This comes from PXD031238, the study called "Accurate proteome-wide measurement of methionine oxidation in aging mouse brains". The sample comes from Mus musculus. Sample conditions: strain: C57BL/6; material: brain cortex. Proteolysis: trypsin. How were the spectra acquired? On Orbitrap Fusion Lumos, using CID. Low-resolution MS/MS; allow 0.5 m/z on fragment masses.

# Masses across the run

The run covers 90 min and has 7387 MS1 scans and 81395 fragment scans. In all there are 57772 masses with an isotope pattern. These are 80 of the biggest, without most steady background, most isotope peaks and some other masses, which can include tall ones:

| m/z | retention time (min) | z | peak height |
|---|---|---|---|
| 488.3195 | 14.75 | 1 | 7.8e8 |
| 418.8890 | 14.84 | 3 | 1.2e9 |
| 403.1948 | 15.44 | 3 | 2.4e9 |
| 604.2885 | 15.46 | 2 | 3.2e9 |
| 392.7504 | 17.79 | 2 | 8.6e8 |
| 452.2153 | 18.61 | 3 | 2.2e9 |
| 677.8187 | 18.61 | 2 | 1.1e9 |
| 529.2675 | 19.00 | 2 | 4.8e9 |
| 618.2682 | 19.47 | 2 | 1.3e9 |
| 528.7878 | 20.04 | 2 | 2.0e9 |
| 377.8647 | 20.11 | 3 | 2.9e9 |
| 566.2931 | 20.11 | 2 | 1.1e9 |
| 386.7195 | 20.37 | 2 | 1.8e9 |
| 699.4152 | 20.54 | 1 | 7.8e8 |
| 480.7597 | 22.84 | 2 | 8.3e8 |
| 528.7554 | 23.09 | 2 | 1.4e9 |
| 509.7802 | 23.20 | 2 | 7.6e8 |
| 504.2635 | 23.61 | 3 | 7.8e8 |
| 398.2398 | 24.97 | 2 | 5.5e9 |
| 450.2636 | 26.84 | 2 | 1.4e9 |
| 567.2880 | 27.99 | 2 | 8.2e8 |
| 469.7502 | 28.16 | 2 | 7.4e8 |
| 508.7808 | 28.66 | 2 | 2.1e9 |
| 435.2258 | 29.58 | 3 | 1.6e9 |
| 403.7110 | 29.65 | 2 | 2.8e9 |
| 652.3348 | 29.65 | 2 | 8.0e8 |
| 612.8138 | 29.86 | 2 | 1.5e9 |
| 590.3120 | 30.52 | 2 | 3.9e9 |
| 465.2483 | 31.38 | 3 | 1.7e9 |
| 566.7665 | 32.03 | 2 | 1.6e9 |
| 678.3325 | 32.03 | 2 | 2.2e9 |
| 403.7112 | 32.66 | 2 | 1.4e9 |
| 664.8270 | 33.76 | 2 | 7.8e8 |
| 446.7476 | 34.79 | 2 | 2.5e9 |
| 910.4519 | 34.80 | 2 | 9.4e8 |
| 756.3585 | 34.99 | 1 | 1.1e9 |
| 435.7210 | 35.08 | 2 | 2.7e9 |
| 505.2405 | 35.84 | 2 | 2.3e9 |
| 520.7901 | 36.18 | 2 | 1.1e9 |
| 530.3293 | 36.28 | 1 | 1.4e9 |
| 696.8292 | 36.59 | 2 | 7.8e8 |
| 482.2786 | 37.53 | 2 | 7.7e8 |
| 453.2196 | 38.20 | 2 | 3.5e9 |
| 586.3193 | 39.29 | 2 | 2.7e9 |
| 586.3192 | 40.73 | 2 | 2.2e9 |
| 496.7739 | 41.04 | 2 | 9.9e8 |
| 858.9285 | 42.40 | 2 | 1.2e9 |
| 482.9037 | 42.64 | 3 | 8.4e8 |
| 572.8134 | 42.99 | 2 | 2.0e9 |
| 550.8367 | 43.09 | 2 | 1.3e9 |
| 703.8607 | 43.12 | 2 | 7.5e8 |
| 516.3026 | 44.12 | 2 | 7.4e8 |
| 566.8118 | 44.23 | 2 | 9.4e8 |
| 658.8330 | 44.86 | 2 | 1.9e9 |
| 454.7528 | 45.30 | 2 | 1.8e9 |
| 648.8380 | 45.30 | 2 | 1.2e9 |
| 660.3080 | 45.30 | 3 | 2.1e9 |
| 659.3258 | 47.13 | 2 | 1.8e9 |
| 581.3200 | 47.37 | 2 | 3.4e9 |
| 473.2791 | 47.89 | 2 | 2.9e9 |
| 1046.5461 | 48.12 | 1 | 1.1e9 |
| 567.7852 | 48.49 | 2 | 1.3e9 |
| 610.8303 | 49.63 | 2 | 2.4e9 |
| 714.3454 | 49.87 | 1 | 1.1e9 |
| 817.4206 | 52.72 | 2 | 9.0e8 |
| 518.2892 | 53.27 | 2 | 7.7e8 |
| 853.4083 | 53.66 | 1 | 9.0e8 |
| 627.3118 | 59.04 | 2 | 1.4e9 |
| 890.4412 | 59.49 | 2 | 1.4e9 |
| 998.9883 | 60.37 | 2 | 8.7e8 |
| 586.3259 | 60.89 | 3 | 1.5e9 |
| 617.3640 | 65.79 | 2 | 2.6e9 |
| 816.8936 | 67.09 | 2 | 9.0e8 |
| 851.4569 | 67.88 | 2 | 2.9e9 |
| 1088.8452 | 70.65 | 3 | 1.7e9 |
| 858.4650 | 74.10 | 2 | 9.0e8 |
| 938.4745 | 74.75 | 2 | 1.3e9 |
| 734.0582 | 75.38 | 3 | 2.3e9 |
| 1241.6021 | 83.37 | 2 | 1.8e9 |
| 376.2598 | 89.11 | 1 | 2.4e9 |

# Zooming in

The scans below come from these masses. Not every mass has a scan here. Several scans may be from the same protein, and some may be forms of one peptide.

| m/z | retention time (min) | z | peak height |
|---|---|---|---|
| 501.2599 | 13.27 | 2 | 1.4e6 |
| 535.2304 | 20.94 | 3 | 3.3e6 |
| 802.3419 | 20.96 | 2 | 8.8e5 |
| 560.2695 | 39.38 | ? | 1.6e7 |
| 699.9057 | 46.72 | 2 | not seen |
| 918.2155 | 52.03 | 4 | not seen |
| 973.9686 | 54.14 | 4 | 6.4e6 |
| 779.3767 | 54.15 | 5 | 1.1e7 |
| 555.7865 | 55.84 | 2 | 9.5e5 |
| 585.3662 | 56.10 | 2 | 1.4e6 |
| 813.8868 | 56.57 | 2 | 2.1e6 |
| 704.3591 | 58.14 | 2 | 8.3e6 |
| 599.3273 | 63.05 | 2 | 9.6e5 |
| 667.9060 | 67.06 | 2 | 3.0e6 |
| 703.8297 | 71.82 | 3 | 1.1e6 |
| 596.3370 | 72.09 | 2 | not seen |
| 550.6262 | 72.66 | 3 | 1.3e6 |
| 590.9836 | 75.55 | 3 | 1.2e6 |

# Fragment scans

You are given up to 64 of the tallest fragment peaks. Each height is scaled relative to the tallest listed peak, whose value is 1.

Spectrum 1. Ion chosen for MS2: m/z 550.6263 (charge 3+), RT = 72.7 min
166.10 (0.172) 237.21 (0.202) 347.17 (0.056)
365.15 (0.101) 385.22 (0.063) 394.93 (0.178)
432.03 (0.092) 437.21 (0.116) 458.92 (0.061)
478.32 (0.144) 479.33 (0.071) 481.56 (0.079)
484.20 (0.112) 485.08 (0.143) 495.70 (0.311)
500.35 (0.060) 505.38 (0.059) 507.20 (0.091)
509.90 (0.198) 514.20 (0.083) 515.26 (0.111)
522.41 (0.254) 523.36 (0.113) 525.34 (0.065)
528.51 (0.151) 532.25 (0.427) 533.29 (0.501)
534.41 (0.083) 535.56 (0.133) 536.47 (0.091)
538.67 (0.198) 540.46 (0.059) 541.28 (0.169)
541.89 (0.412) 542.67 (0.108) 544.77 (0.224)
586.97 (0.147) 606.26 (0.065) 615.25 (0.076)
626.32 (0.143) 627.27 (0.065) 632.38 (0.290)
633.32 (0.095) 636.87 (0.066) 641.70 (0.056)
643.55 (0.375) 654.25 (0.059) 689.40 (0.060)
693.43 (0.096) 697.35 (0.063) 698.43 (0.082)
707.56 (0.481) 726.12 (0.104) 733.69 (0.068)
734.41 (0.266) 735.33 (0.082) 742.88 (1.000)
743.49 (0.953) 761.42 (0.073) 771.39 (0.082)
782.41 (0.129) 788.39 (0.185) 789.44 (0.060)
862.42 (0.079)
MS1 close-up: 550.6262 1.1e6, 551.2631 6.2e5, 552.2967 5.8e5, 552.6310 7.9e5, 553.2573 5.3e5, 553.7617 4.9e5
Best candidate: FANSLVGVQQQLQAF 99%
Protein: Spectrin beta chain, non-erythrocytic 1 (Sptbn1, Q62261)
Peaks accounted for: 166.10 is y1, 237.21 is y2, 365.15 is y3, 478.32 is y4, 606.26 is y5, 734.41 is y6, 862.42 is y7, 533.29 is b5, 632.38 is b6, 689.40 is b7, 788.39 is b8, 394.93 is b8²⁺, 458.92 is b9²⁺, 586.97 is b11²⁺, 643.55 is b12²⁺, 707.56 is b13²⁺, 742.88 is b14²⁺, 347.17 is y3-H2O, 515.26 is b5-H2O, 615.25 is b6-NH3, 698.43 is b13-H2O²⁺, 544.77 is precursor-H2O³⁺, 534.41 is b5 isotope, 633.32 is b6 isotope, 735.33 is y6 isotope, 789.44 is b8 isotope

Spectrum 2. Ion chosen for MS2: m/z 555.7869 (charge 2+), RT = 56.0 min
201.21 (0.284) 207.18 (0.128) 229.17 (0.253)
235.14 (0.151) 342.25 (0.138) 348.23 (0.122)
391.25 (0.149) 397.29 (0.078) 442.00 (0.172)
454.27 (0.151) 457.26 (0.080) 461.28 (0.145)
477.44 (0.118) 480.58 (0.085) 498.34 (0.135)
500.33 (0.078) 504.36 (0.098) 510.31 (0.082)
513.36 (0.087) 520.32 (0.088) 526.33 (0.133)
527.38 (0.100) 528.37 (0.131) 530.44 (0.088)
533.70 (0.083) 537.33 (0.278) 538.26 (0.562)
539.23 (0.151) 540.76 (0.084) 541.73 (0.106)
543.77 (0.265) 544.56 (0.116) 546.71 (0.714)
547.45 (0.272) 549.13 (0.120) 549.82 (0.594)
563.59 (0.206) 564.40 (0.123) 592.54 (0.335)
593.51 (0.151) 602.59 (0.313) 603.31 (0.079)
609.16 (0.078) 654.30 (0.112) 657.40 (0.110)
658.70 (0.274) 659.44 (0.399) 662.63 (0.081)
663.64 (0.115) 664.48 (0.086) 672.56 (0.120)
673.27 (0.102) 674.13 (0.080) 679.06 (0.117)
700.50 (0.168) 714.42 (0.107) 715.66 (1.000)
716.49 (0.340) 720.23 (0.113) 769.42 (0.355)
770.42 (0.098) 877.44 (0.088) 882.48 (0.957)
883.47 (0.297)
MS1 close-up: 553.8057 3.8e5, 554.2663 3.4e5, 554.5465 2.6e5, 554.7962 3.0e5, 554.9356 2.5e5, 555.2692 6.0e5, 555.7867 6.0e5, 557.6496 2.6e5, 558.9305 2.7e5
Best candidate: DILDSLGYSK 99%
Protein: Epoxide hydrolase 4 (Ephx4, Q6IE26)
Peaks accounted for: 397.29 is y3, 454.27 is y4, 654.30 is y6, 769.42 is y7, 882.48 is y8, 442.00 is y8²⁺, 498.34 is y9²⁺, 229.17 is b2, 342.25 is b3, 457.26 is b4, 657.40 is b6, 714.42 is b7, 877.44 is b8, 526.33 is b5-H2O, 201.21 is a2, 546.71 is precursor-H2O²⁺, 770.42 is y7 isotope, 883.47 is y8 isotope

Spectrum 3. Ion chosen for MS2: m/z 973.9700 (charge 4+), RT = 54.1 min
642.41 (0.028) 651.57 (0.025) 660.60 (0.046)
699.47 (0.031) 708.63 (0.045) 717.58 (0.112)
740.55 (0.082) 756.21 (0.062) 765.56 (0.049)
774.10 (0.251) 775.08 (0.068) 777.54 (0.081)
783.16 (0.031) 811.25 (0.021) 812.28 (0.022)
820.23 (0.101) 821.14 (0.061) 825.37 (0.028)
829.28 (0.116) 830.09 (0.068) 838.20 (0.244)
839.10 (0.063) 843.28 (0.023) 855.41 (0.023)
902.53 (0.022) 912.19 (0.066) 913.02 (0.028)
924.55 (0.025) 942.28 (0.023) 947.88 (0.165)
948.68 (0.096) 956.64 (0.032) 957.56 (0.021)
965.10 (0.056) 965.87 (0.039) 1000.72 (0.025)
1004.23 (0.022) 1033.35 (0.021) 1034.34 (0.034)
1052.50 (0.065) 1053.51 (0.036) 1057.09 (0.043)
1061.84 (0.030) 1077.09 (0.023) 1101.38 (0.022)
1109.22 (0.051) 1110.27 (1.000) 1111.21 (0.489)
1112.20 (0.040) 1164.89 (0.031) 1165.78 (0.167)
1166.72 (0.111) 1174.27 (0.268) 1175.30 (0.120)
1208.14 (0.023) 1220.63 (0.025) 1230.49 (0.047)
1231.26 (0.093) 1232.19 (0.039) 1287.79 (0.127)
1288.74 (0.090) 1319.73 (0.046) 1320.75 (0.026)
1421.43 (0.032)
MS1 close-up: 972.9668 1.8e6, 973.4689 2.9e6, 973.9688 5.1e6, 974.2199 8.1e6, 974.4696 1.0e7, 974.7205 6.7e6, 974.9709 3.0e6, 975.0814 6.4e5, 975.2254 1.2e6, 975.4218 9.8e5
Best candidate: SPSPTVHASSTPAVNIQPDIAGGWDWHTKPGGFGM[+15.9949]GSK at M+2 85%; else other 15%
Protein: Auxilin (Dnajc6, Q80TZ3)
Peaks accounted for: 642.41 is y6, 756.21 is y8, 1109.22 is y21²⁺, 820.23 is y23³⁺, 777.54 is b8, 1052.50 is b11, 1220.63 is b13, 1319.73 is b14, 717.58 is b15²⁺, 774.10 is b16²⁺, 838.20 is b17²⁺, 1053.51 is b11 isotope, 1320.75 is b14 isotope

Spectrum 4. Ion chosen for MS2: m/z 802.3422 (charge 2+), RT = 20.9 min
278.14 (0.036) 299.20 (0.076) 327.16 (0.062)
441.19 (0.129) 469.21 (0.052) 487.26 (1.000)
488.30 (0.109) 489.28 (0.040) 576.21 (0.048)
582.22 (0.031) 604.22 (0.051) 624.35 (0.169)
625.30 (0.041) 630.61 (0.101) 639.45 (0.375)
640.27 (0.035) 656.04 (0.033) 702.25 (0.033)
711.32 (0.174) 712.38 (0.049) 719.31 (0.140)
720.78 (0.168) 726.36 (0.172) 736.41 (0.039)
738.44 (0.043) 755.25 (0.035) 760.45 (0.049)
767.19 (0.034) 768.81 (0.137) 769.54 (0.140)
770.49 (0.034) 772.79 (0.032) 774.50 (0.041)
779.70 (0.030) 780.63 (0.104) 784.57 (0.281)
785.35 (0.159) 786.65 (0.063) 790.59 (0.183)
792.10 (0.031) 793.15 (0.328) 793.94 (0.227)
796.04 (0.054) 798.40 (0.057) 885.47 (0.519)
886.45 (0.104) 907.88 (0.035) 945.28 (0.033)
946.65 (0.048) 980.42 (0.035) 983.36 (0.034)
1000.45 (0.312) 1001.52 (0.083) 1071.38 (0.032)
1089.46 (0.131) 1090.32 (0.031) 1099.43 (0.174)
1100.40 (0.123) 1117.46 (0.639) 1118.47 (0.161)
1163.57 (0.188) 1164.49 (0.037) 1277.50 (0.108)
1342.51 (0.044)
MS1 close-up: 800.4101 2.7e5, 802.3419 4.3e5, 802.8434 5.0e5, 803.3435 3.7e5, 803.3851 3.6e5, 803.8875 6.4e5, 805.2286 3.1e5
Best candidate: YYNYDSSSHPQSR 99%
Protein: Non-lysosomal glucosylceramidase (Gba2, Q69ZF3)
Peaks accounted for: 487.26 is y4, 624.35 is y5, 711.32 is y6, 798.40 is y7, 885.47 is y8, 1000.45 is y9, 1163.57 is y10, 582.22 is y10²⁺, 1277.50 is y11, 639.45 is y11²⁺, 720.78 is y12²⁺, 327.16 is b2, 441.19 is b3, 604.22 is b4, 719.31 is b5, 980.42 is b8, 1117.46 is b9, 1342.51 is b11, 469.21 is y4-H2O, 983.36 is y9-NH3, 702.25 is b5-NH3, 1099.43 is b9-H2O, 299.20 is a2, 576.21 is a4, 1089.46 is a9, 793.15 is precursor-H2O²⁺, 488.30 is y4 isotope, 625.30 is y5 isotope, 712.38 is y6 isotope, 886.45 is y8 isotope, 1001.52 is y9 isotope, 1118.47 is b9 isotope, 1164.49 is y10 isotope

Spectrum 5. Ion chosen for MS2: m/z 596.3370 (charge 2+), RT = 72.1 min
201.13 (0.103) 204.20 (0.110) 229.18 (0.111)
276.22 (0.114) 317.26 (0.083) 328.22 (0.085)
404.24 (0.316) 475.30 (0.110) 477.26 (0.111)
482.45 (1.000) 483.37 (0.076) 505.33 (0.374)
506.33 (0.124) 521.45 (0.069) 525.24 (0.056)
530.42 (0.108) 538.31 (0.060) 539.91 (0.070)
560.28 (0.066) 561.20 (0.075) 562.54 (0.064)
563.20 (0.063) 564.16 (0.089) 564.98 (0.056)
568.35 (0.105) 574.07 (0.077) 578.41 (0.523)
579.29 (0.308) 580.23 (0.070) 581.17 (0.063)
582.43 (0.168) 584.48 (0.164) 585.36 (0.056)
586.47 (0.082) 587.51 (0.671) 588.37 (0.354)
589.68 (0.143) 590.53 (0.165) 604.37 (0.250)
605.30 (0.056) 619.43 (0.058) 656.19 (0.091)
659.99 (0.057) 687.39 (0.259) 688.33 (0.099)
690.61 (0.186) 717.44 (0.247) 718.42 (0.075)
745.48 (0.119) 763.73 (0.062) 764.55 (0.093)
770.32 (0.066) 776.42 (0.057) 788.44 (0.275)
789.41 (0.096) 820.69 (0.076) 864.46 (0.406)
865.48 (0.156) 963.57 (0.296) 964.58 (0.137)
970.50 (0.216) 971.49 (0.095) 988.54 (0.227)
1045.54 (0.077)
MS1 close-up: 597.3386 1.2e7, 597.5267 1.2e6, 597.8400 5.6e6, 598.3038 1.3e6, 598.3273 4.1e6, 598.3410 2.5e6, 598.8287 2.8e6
Best candidate: DIVM[+15.9949]LVTSLGK 99%
Protein: Neutral amino acid transporter A (Slc1a4, O35874)
Peaks accounted for: 204.20 is y2, 317.26 is y3, 404.24 is y4, 505.33 is y5, 604.37 is y6, 717.44 is y7, 864.46 is y8, 963.57 is y9, 482.45 is y9²⁺, 229.18 is b2, 328.22 is b3, 475.30 is b4, 687.39 is b6, 788.44 is b7, 988.54 is b9, 1045.54 is b10, 970.50 is b9-H2O, 201.13 is a2, 560.28 is a5, 587.51 is precursor-H2O²⁺, 506.33 is y5 isotope, 605.30 is y6 isotope, 688.33 is b6 isotope, 718.42 is y7 isotope, 789.41 is b7 isotope, 865.48 is y8 isotope, 964.58 is y9 isotope, 971.49 is b9-H2O isotope

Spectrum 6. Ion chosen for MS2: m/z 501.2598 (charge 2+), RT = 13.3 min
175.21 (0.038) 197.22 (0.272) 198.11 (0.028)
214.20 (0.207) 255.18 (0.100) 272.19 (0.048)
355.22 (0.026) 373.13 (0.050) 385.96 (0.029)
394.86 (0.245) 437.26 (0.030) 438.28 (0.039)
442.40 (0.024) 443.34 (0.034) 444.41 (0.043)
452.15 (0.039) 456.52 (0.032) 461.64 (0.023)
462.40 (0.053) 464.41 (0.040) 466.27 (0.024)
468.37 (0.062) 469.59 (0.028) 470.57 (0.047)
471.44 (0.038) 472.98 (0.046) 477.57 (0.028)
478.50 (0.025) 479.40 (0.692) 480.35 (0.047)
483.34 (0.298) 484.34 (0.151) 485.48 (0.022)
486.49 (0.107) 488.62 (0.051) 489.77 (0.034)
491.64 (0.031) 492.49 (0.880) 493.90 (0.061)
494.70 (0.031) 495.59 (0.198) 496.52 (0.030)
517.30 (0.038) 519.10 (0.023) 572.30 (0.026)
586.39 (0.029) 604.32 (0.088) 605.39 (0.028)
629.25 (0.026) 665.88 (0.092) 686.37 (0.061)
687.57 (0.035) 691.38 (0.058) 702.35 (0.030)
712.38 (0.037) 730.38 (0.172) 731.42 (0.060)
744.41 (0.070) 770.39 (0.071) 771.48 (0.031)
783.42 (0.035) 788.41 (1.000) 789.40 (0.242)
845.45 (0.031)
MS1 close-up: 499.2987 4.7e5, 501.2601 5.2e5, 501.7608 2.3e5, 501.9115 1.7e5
Best candidate: GRPSSSGTPR 99%
Protein: SH3 and multiple ankyrin repeat domains protein 1 (Shank1, D3YZU1)
Peaks accounted for: 175.21 is y1, 272.19 is y2, 517.30 is y5, 604.32 is y6, 691.38 is y7, 788.41 is y8, 394.86 is y8²⁺, 214.20 is b2, 572.30 is b6, 629.25 is b7, 730.38 is b8, 255.18 is y2-NH3, 355.22 is y3-H2O, 586.39 is y6-H2O, 770.39 is y8-H2O, 197.22 is b2-NH3, 712.38 is b8-H2O, 702.35 is a8, 492.49 is precursor-H2O²⁺, 605.39 is y6 isotope, 731.42 is b8 isotope, 789.40 is y8 isotope

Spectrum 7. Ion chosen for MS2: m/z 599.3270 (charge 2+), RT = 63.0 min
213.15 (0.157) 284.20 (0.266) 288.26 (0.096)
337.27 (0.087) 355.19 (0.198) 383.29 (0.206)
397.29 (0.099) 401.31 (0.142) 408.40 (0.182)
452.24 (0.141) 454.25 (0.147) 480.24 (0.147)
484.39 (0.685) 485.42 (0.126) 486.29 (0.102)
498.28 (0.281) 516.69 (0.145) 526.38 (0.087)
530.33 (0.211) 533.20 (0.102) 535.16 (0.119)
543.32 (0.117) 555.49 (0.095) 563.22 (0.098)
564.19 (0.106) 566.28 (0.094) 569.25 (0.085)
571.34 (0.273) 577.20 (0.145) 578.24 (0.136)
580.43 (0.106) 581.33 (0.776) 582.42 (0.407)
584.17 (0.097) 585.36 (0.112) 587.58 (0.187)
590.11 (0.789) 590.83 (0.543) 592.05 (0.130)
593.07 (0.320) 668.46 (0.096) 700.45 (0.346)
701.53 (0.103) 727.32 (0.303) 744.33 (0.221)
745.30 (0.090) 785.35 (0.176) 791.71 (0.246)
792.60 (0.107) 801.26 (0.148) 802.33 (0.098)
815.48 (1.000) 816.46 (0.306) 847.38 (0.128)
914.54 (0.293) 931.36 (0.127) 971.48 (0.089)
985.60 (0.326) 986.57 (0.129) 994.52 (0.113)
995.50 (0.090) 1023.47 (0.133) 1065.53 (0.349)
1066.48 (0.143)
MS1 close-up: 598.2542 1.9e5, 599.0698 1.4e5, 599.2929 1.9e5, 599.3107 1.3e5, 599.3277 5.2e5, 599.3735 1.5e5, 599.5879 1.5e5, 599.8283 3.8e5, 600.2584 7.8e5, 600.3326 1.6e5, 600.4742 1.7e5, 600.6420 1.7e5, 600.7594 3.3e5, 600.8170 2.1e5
Best candidate: PDAVDVAELLR 99%
Protein: Malonyl-CoA-acyl carrier protein transacylase, mitochondrial (Mcat, Q8R3F5)
Peaks accounted for: 288.26 is y2, 401.31 is y3, 530.33 is y4, 700.45 is y6, 815.48 is y7, 408.40 is y7²⁺, 914.54 is y8, 985.60 is y9, 213.15 is b2, 284.20 is b3, 498.28 is b5, 668.46 is b7, 1023.47 is b10, 480.24 is b5-H2O, 355.19 is a4, 383.29 is b4 or y3-H2O, 590.11 is precursor-H2O²⁺, 701.53 is y6 isotope, 816.46 is y7 isotope, 986.57 is y9 isotope

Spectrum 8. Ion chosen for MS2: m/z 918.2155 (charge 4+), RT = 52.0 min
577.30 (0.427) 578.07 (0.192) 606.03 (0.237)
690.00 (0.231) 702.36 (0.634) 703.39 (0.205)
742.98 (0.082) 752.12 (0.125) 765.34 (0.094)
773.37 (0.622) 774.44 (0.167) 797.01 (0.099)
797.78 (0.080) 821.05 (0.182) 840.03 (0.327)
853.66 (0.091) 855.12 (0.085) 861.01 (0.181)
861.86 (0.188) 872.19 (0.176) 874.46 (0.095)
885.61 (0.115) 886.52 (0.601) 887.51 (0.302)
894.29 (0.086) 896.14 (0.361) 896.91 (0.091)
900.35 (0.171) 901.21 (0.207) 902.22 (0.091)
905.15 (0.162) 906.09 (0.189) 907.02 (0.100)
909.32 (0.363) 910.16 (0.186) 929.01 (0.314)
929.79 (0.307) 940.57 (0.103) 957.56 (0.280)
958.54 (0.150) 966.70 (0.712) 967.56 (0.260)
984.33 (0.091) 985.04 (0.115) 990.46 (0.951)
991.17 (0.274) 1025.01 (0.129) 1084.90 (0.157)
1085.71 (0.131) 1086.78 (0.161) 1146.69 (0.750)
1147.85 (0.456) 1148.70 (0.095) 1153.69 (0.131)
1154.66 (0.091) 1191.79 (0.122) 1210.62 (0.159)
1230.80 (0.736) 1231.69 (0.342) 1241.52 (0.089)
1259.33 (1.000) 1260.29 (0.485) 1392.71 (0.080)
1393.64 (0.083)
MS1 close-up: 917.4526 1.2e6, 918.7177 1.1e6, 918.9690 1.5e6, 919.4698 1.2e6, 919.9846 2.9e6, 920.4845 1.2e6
Best candidate: VEAIPNSKSEEETSPLVTHQN[+0.9840]PAGPVAIAPELESK 40%; else VEAIPN[+0.9840]SKSEEETSPLVTHQNPAGPVAIAPELESK 30%; else VEAIPNSKSEEETSPLVTHQ[+0.9840]NPAGPVAIAPELESK 10%; else other 20%
Too few site-determining ions to place the modification firmly.
Protein: Neutral amino acid transporter A (Slc1a4, O35874), if the peptide is right
Peaks accounted for (best match): 702.36 is y6, 773.37 is y7, 886.52 is y8, 957.56 is y9, 1153.69 is y11, 577.30 is y11²⁺, 1210.62 is y12, 606.03 is y12²⁺, 690.00 is y14²⁺, 1086.78 is y31³⁺, 906.09 is b17²⁺, 1025.01 is b19²⁺, 1146.69 is b21²⁺, 1230.80 is b23²⁺, 1259.33 is b24²⁺, 840.03 is b24³⁺, 1392.71 is b27²⁺, 929.01 is b27³⁺, 966.70 is b28³⁺, 990.46 is b29³⁺, 940.57 is y9-NH3, 703.39 is y6 isotope, 774.44 is y7 isotope, 887.51 is y8 isotope, 958.54 is y9 isotope, 1154.66 is y11 isotope

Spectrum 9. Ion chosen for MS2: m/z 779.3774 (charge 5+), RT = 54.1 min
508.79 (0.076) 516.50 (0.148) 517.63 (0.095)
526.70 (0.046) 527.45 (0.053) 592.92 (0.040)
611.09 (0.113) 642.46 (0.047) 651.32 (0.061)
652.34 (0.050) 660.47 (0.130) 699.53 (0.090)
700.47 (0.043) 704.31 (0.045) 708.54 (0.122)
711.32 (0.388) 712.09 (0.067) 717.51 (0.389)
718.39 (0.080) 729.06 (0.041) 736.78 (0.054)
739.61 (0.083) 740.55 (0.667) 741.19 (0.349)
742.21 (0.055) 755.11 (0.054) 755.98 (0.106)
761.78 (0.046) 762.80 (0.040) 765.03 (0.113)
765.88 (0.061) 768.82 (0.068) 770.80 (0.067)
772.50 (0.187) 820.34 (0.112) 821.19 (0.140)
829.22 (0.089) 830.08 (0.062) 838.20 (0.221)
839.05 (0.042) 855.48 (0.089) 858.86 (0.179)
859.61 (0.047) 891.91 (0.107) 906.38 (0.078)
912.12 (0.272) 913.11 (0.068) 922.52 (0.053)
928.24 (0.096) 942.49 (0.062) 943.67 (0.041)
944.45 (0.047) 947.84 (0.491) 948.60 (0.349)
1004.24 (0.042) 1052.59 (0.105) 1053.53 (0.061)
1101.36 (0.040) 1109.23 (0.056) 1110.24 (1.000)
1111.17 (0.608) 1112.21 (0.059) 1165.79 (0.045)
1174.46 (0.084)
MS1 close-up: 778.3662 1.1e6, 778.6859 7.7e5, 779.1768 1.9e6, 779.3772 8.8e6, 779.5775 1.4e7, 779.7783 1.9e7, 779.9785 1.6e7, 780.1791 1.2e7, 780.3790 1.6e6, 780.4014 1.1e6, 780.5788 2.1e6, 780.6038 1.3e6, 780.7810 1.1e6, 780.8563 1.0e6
Best candidate: SPSPTVHASSTPAVNIQPDIAGGWDWHTKPGGFGM[+15.9949]GSK at M+2 45%; else other 55%
Protein: Auxilin (Dnajc6, Q80TZ3), if the peptide is right
Peaks accounted for: 642.46 is y6, 699.53 is y7, 1109.23 is y21²⁺, 820.34 is y23³⁺, 1052.59 is b11, 611.09 is b13²⁺, 660.47 is b14²⁺, 717.51 is b15²⁺, 838.20 is b17²⁺, 700.47 is y7 isotope, 1053.53 is b11 isotope

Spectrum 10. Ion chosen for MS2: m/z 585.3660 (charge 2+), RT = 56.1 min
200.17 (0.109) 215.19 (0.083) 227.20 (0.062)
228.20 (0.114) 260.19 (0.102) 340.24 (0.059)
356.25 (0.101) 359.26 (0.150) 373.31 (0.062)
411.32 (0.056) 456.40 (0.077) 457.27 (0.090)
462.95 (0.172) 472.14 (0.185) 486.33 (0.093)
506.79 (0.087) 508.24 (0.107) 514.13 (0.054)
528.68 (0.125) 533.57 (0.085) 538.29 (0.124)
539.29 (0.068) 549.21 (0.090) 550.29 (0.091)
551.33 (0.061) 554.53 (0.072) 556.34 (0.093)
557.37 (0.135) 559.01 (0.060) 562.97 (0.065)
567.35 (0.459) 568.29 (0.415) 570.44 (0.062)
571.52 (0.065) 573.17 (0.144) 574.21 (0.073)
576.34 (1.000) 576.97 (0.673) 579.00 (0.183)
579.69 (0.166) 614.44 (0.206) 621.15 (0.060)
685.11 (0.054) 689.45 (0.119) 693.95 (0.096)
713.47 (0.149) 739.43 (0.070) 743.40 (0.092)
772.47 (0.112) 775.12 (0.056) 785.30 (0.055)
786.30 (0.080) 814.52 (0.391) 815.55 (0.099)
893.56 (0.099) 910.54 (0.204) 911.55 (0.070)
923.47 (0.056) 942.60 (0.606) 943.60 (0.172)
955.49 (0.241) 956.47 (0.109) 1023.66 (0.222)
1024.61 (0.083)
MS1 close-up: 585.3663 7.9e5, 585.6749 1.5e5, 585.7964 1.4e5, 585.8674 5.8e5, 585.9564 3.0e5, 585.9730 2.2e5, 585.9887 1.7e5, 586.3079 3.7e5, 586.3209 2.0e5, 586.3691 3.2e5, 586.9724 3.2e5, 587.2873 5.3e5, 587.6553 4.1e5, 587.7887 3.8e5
Best candidate: NLQTVQLLIK 99%
Protein: Spectrin beta chain, non-erythrocytic 1 (Sptbn1, Q62261)
Peaks accounted for: 260.19 is y2, 373.31 is y3, 486.33 is y4, 614.44 is y5, 713.47 is y6, 814.52 is y7, 942.60 is y8, 228.20 is b2, 457.27 is b4, 556.34 is b5, 910.54 is b8, 1023.66 is b9, 538.29 is b5-H2O, 893.56 is b8-NH3, 200.17 is a2, 356.25 is b3 or y3-NH3, 576.34 is precursor-H2O²⁺, 815.55 is y7 isotope, 911.55 is b8 isotope, 943.60 is y8 isotope, 1024.61 is b9 isotope

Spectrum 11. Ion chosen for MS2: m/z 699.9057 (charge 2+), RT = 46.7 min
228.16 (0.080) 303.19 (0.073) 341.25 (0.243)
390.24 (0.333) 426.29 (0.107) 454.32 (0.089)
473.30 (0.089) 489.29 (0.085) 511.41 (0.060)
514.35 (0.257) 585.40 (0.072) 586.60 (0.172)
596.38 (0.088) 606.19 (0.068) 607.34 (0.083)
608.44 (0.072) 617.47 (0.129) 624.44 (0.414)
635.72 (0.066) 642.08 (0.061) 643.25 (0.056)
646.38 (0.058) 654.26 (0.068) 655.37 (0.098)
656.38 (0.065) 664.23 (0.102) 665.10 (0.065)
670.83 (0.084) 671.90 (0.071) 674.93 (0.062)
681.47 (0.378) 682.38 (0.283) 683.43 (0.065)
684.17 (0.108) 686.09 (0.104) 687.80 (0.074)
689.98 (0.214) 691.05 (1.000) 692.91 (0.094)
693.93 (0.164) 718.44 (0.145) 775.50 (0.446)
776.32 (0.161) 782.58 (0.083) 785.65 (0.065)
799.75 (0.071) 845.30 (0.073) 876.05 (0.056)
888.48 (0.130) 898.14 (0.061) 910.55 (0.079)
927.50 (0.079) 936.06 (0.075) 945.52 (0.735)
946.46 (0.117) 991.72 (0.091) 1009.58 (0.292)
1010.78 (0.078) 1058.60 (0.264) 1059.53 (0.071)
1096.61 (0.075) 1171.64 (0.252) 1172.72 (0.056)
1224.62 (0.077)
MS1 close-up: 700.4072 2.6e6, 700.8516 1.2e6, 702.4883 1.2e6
Best candidate: VQIIGLGTQVSQR 99%
Protein: Intermembrane lipid transfer protein VPS13C (Vps13c, Q8BX70)
Peaks accounted for: 303.19 is y2, 390.24 is y3, 489.29 is y4, 617.47 is y5, 718.44 is y6, 775.50 is y7, 888.48 is y8, 945.52 is y9, 473.30 is y9²⁺, 1058.60 is y10, 1171.64 is y11, 586.60 is y11²⁺, 228.16 is b2, 341.25 is b3, 454.32 is b4, 511.41 is b5, 624.44 is b6, 681.47 is b7, 782.58 is b8, 910.55 is b9, 1009.58 is b10, 1096.61 is b11, 1224.62 is b12, 927.50 is y9-H2O, 607.34 is b6-NH3, 426.29 is a4, 691.05 is precursor-H2O²⁺, 776.32 is y7 isotope, 946.46 is y9 isotope, 1010.78 is b10 isotope, 1059.53 is y10 isotope, 1172.72 is y11 isotope

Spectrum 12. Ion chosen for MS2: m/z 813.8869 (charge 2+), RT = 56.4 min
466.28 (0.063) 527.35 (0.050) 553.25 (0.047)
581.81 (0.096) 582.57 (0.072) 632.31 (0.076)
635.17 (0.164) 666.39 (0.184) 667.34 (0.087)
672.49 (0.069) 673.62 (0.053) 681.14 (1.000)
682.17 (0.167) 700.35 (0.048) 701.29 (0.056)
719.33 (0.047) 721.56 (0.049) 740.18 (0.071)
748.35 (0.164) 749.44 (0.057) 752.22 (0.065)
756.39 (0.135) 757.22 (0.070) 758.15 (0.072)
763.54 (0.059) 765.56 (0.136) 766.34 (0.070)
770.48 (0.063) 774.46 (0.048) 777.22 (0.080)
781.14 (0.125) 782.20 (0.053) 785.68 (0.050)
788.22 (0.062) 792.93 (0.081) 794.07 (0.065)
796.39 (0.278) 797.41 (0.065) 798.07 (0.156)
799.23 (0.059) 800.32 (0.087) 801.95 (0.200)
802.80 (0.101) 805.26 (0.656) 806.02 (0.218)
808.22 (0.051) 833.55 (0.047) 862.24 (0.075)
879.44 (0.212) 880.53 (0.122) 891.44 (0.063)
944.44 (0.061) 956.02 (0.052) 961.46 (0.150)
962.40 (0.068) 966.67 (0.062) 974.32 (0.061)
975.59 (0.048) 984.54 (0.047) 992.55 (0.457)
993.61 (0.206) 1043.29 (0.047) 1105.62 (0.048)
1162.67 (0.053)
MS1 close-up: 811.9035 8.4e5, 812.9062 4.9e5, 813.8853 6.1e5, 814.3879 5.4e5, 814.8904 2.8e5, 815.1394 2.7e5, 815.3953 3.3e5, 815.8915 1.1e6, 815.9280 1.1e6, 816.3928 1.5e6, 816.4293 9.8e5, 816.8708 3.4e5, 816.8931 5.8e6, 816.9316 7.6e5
Best candidate: DC[+47.9847]PTGILNVDEFKK 90%
Protein: Neuron-specific calcium-binding protein hippocalcin (Hpca, P84075)
Peaks accounted for: 666.39 is y5, 765.56 is y6, 879.44 is y7, 992.55 is y8, 1105.62 is y9, 1162.67 is y10, 581.81 is y10²⁺, 681.14 is y12²⁺, 756.39 is y13²⁺, 635.17 is b6, 748.35 is b7, 961.46 is b9, 975.59 is y8-NH3, 944.44 is b9-NH3, 805.26 is precursor-H2O²⁺, 667.34 is y5 isotope, 749.44 is b7 isotope, 880.53 is y7 isotope, 962.40 is b9 isotope, 993.61 is y8 isotope

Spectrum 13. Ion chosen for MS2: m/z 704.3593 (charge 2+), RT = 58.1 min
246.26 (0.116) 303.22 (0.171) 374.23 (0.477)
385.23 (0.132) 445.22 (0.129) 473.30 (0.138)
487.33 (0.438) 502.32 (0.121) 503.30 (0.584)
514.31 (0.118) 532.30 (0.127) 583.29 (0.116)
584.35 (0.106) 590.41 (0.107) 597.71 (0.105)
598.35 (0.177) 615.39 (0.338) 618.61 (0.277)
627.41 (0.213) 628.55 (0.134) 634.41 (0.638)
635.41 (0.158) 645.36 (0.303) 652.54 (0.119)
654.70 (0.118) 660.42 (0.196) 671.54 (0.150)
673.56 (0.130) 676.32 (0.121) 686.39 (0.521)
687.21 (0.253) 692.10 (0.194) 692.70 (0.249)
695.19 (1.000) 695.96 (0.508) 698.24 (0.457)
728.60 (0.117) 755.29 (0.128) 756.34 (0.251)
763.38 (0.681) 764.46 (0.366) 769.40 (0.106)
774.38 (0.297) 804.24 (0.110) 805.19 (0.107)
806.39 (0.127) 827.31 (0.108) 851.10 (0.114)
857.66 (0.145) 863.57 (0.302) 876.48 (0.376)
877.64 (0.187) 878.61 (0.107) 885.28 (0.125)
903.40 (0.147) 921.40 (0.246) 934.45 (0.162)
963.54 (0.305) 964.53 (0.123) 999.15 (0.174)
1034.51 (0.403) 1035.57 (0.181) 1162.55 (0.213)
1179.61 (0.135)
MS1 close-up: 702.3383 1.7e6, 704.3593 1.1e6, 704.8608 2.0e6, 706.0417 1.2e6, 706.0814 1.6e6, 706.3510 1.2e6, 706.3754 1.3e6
Best candidate: LDDTSLEFLQAR 99%
Protein: F-box/LRR-repeat protein 4 (Fbxl4, Q8BH70)
Peaks accounted for: 246.26 is y2, 374.23 is y3, 487.33 is y4, 634.41 is y5, 763.38 is y6, 876.48 is y7, 963.54 is y8, 1179.61 is y10, 590.41 is y10²⁺, 445.22 is b4, 532.30 is b5, 645.36 is b6, 774.38 is b7, 921.40 is b8, 1034.51 is b9, 1162.55 is b10, 514.31 is b5-H2O, 627.41 is b6-H2O, 756.34 is b7-H2O, 903.40 is b8-H2O, 695.19 is precursor-H2O²⁺, 635.41 is y5 isotope, 764.46 is y6 isotope, 877.64 is y7 isotope, 964.53 is y8 isotope, 1035.57 is b9 isotope

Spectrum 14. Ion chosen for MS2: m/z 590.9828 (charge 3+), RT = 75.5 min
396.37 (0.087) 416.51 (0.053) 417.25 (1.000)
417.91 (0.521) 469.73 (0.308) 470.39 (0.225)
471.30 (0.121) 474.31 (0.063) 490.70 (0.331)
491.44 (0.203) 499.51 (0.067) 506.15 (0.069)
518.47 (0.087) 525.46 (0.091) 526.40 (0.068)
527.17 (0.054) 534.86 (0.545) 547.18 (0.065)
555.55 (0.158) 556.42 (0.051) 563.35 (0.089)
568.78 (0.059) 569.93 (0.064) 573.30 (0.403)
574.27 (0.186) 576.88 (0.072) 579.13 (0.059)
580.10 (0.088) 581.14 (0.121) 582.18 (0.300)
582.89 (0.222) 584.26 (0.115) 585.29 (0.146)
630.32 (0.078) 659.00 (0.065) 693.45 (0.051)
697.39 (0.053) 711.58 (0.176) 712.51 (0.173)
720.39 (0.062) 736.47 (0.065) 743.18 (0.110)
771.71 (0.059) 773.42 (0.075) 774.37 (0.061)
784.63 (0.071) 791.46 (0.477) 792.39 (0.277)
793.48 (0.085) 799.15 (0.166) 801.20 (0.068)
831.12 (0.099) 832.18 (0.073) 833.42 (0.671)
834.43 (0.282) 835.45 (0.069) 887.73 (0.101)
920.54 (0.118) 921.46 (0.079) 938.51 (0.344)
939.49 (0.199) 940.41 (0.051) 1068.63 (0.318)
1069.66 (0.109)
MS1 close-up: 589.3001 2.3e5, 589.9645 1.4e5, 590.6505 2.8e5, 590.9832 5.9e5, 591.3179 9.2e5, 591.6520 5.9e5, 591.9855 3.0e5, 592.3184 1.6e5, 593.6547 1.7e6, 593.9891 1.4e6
Best candidate: TQITYLAFPGEM[+15.9949]LLR at M+2 40%; else other 60%
Protein: Neutral amino acid transporter A (Slc1a4, O35874), if the peptide is right
Peaks accounted for: 416.51 is y7²⁺, 525.46 is y9²⁺, 582.18 is y10²⁺, 720.39 is b6, 791.46 is b7, 396.37 is b7²⁺, 938.51 is b8, 469.73 is b8²⁺, 518.47 is b9²⁺, 773.42 is b7-H2O, 920.54 is b8-H2O, 792.39 is b7 isotope, 921.46 is b8-H2O isotope, 939.49 is b8 isotope

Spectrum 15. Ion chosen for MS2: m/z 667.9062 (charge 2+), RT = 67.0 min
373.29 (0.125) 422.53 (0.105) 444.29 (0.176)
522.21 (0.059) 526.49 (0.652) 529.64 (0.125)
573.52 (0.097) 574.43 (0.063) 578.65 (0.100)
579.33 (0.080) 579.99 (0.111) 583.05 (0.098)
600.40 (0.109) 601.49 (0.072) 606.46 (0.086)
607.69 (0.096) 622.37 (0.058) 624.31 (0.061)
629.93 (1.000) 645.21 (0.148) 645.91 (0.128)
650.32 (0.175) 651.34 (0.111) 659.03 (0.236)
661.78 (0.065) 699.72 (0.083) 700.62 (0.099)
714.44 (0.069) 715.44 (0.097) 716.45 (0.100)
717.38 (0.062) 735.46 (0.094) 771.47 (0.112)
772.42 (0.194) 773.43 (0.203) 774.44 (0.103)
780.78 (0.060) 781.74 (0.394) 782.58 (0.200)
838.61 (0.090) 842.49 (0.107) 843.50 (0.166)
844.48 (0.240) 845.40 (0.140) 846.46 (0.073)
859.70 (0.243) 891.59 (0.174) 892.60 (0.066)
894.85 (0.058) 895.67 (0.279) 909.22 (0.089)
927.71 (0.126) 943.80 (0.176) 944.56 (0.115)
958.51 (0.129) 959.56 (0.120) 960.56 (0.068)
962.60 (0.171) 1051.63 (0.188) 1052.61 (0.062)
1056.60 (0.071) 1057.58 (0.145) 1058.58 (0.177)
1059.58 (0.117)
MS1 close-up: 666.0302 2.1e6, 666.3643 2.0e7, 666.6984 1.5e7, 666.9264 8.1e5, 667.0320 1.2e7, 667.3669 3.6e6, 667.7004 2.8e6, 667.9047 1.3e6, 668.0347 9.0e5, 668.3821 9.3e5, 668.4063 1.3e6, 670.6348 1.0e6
Best candidate: GLIPQLIGVAPEK 75%; else other 25%
Protein: Electrogenic aspartate/glutamate antiporter SLC25A12, mitochondrial (Slc25a12, Q8BH59) (or a close relative), if the peptide is right
Peaks accounted for: 373.29 is y3, 444.29 is y4, 600.40 is y6, 1051.63 is y10, 526.49 is y10²⁺, 583.05 is y11²⁺, 622.37 is b6, 735.46 is b7, 891.59 is b9, 962.60 is b10, 659.03 is precursor-H2O²⁺, 892.60 is b9 isotope, 1052.61 is y10 isotope

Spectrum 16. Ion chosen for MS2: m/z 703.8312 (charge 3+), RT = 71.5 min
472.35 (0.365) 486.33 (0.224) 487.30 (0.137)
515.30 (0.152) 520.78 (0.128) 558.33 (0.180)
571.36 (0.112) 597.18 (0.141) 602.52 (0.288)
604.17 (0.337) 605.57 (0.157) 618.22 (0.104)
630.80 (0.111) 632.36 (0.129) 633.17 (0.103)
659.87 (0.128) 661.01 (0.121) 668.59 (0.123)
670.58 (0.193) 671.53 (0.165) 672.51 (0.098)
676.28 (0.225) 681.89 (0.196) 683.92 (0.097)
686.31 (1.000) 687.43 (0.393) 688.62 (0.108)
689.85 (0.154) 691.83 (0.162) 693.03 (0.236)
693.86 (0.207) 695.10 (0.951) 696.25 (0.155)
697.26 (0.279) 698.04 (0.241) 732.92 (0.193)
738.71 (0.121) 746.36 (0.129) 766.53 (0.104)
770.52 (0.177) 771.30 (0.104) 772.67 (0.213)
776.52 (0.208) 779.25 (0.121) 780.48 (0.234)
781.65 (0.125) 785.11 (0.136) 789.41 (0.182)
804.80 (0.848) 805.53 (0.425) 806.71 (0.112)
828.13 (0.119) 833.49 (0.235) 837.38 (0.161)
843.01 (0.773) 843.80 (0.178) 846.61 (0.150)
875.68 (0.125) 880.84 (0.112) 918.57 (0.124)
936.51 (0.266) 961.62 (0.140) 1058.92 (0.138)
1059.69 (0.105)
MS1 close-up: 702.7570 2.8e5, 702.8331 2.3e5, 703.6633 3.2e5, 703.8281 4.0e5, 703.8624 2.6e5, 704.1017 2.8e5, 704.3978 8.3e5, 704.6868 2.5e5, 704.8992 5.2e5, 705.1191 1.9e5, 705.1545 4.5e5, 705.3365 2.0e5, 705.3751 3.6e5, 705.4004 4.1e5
Best candidate: none found

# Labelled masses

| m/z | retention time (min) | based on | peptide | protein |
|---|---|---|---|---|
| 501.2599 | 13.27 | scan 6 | GRPSSSGTPR | Shank1 |
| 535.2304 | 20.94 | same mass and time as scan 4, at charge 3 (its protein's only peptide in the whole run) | YYNYDSSSHPQSR | Gba2 (rests on one peptide) |
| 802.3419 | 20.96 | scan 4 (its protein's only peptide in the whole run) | YYNYDSSSHPQSR | Gba2 (rests on one peptide) |
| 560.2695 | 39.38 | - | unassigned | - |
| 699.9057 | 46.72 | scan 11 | VQIIGLGTQVSQR | Vps13c |
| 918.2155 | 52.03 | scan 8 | VEAIPNSKSEEETSPLVTHQN[+0.9840]PAGPVAIAPELESK (only a guess) | Slc1a4, if the peptide is right |
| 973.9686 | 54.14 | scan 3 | SPSPTVHASSTPAVNIQPDIAGGWDWHTKPGGFGM[+15.9949]GSK at M+2 | Dnajc6 |
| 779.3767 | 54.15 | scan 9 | SPSPTVHASSTPAVNIQPDIAGGWDWHTKPGGFGM[+15.9949]GSK at M+2 (only a guess) | Dnajc6, if the peptide is right |
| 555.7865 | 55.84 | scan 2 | DILDSLGYSK | Ephx4 |
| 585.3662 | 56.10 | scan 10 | NLQTVQLLIK | Sptbn1 |
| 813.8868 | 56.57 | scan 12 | DC[+47.9847]PTGILNVDEFKK | Hpca |
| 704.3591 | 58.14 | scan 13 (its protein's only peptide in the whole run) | LDDTSLEFLQAR | Fbxl4 (rests on one peptide) |
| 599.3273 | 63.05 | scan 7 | PDAVDVAELLR | Mcat |
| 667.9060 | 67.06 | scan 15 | GLIPQLIGVAPEK (uncertain) | Slc25a12 (or a close relative), if the peptide is right |
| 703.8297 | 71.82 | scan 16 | unassigned | - |
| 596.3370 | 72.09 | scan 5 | DIVM[+15.9949]LVTSLGK | Slc1a4 |
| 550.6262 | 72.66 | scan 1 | FANSLVGVQQQLQAF | Sptbn1 |
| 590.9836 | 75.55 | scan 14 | TQITYLAFPGEM[+15.9949]LLR at M+2 (only a guess) | Slc1a4, if the peptide is right |

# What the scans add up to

- Scans 1 and 10: 2 peptides of Spectrin beta chain, non-erythrocytic 1 (Sptbn1, Q62261). These scans cover residues 330-344 and 1516-1525 of its 2363 residues.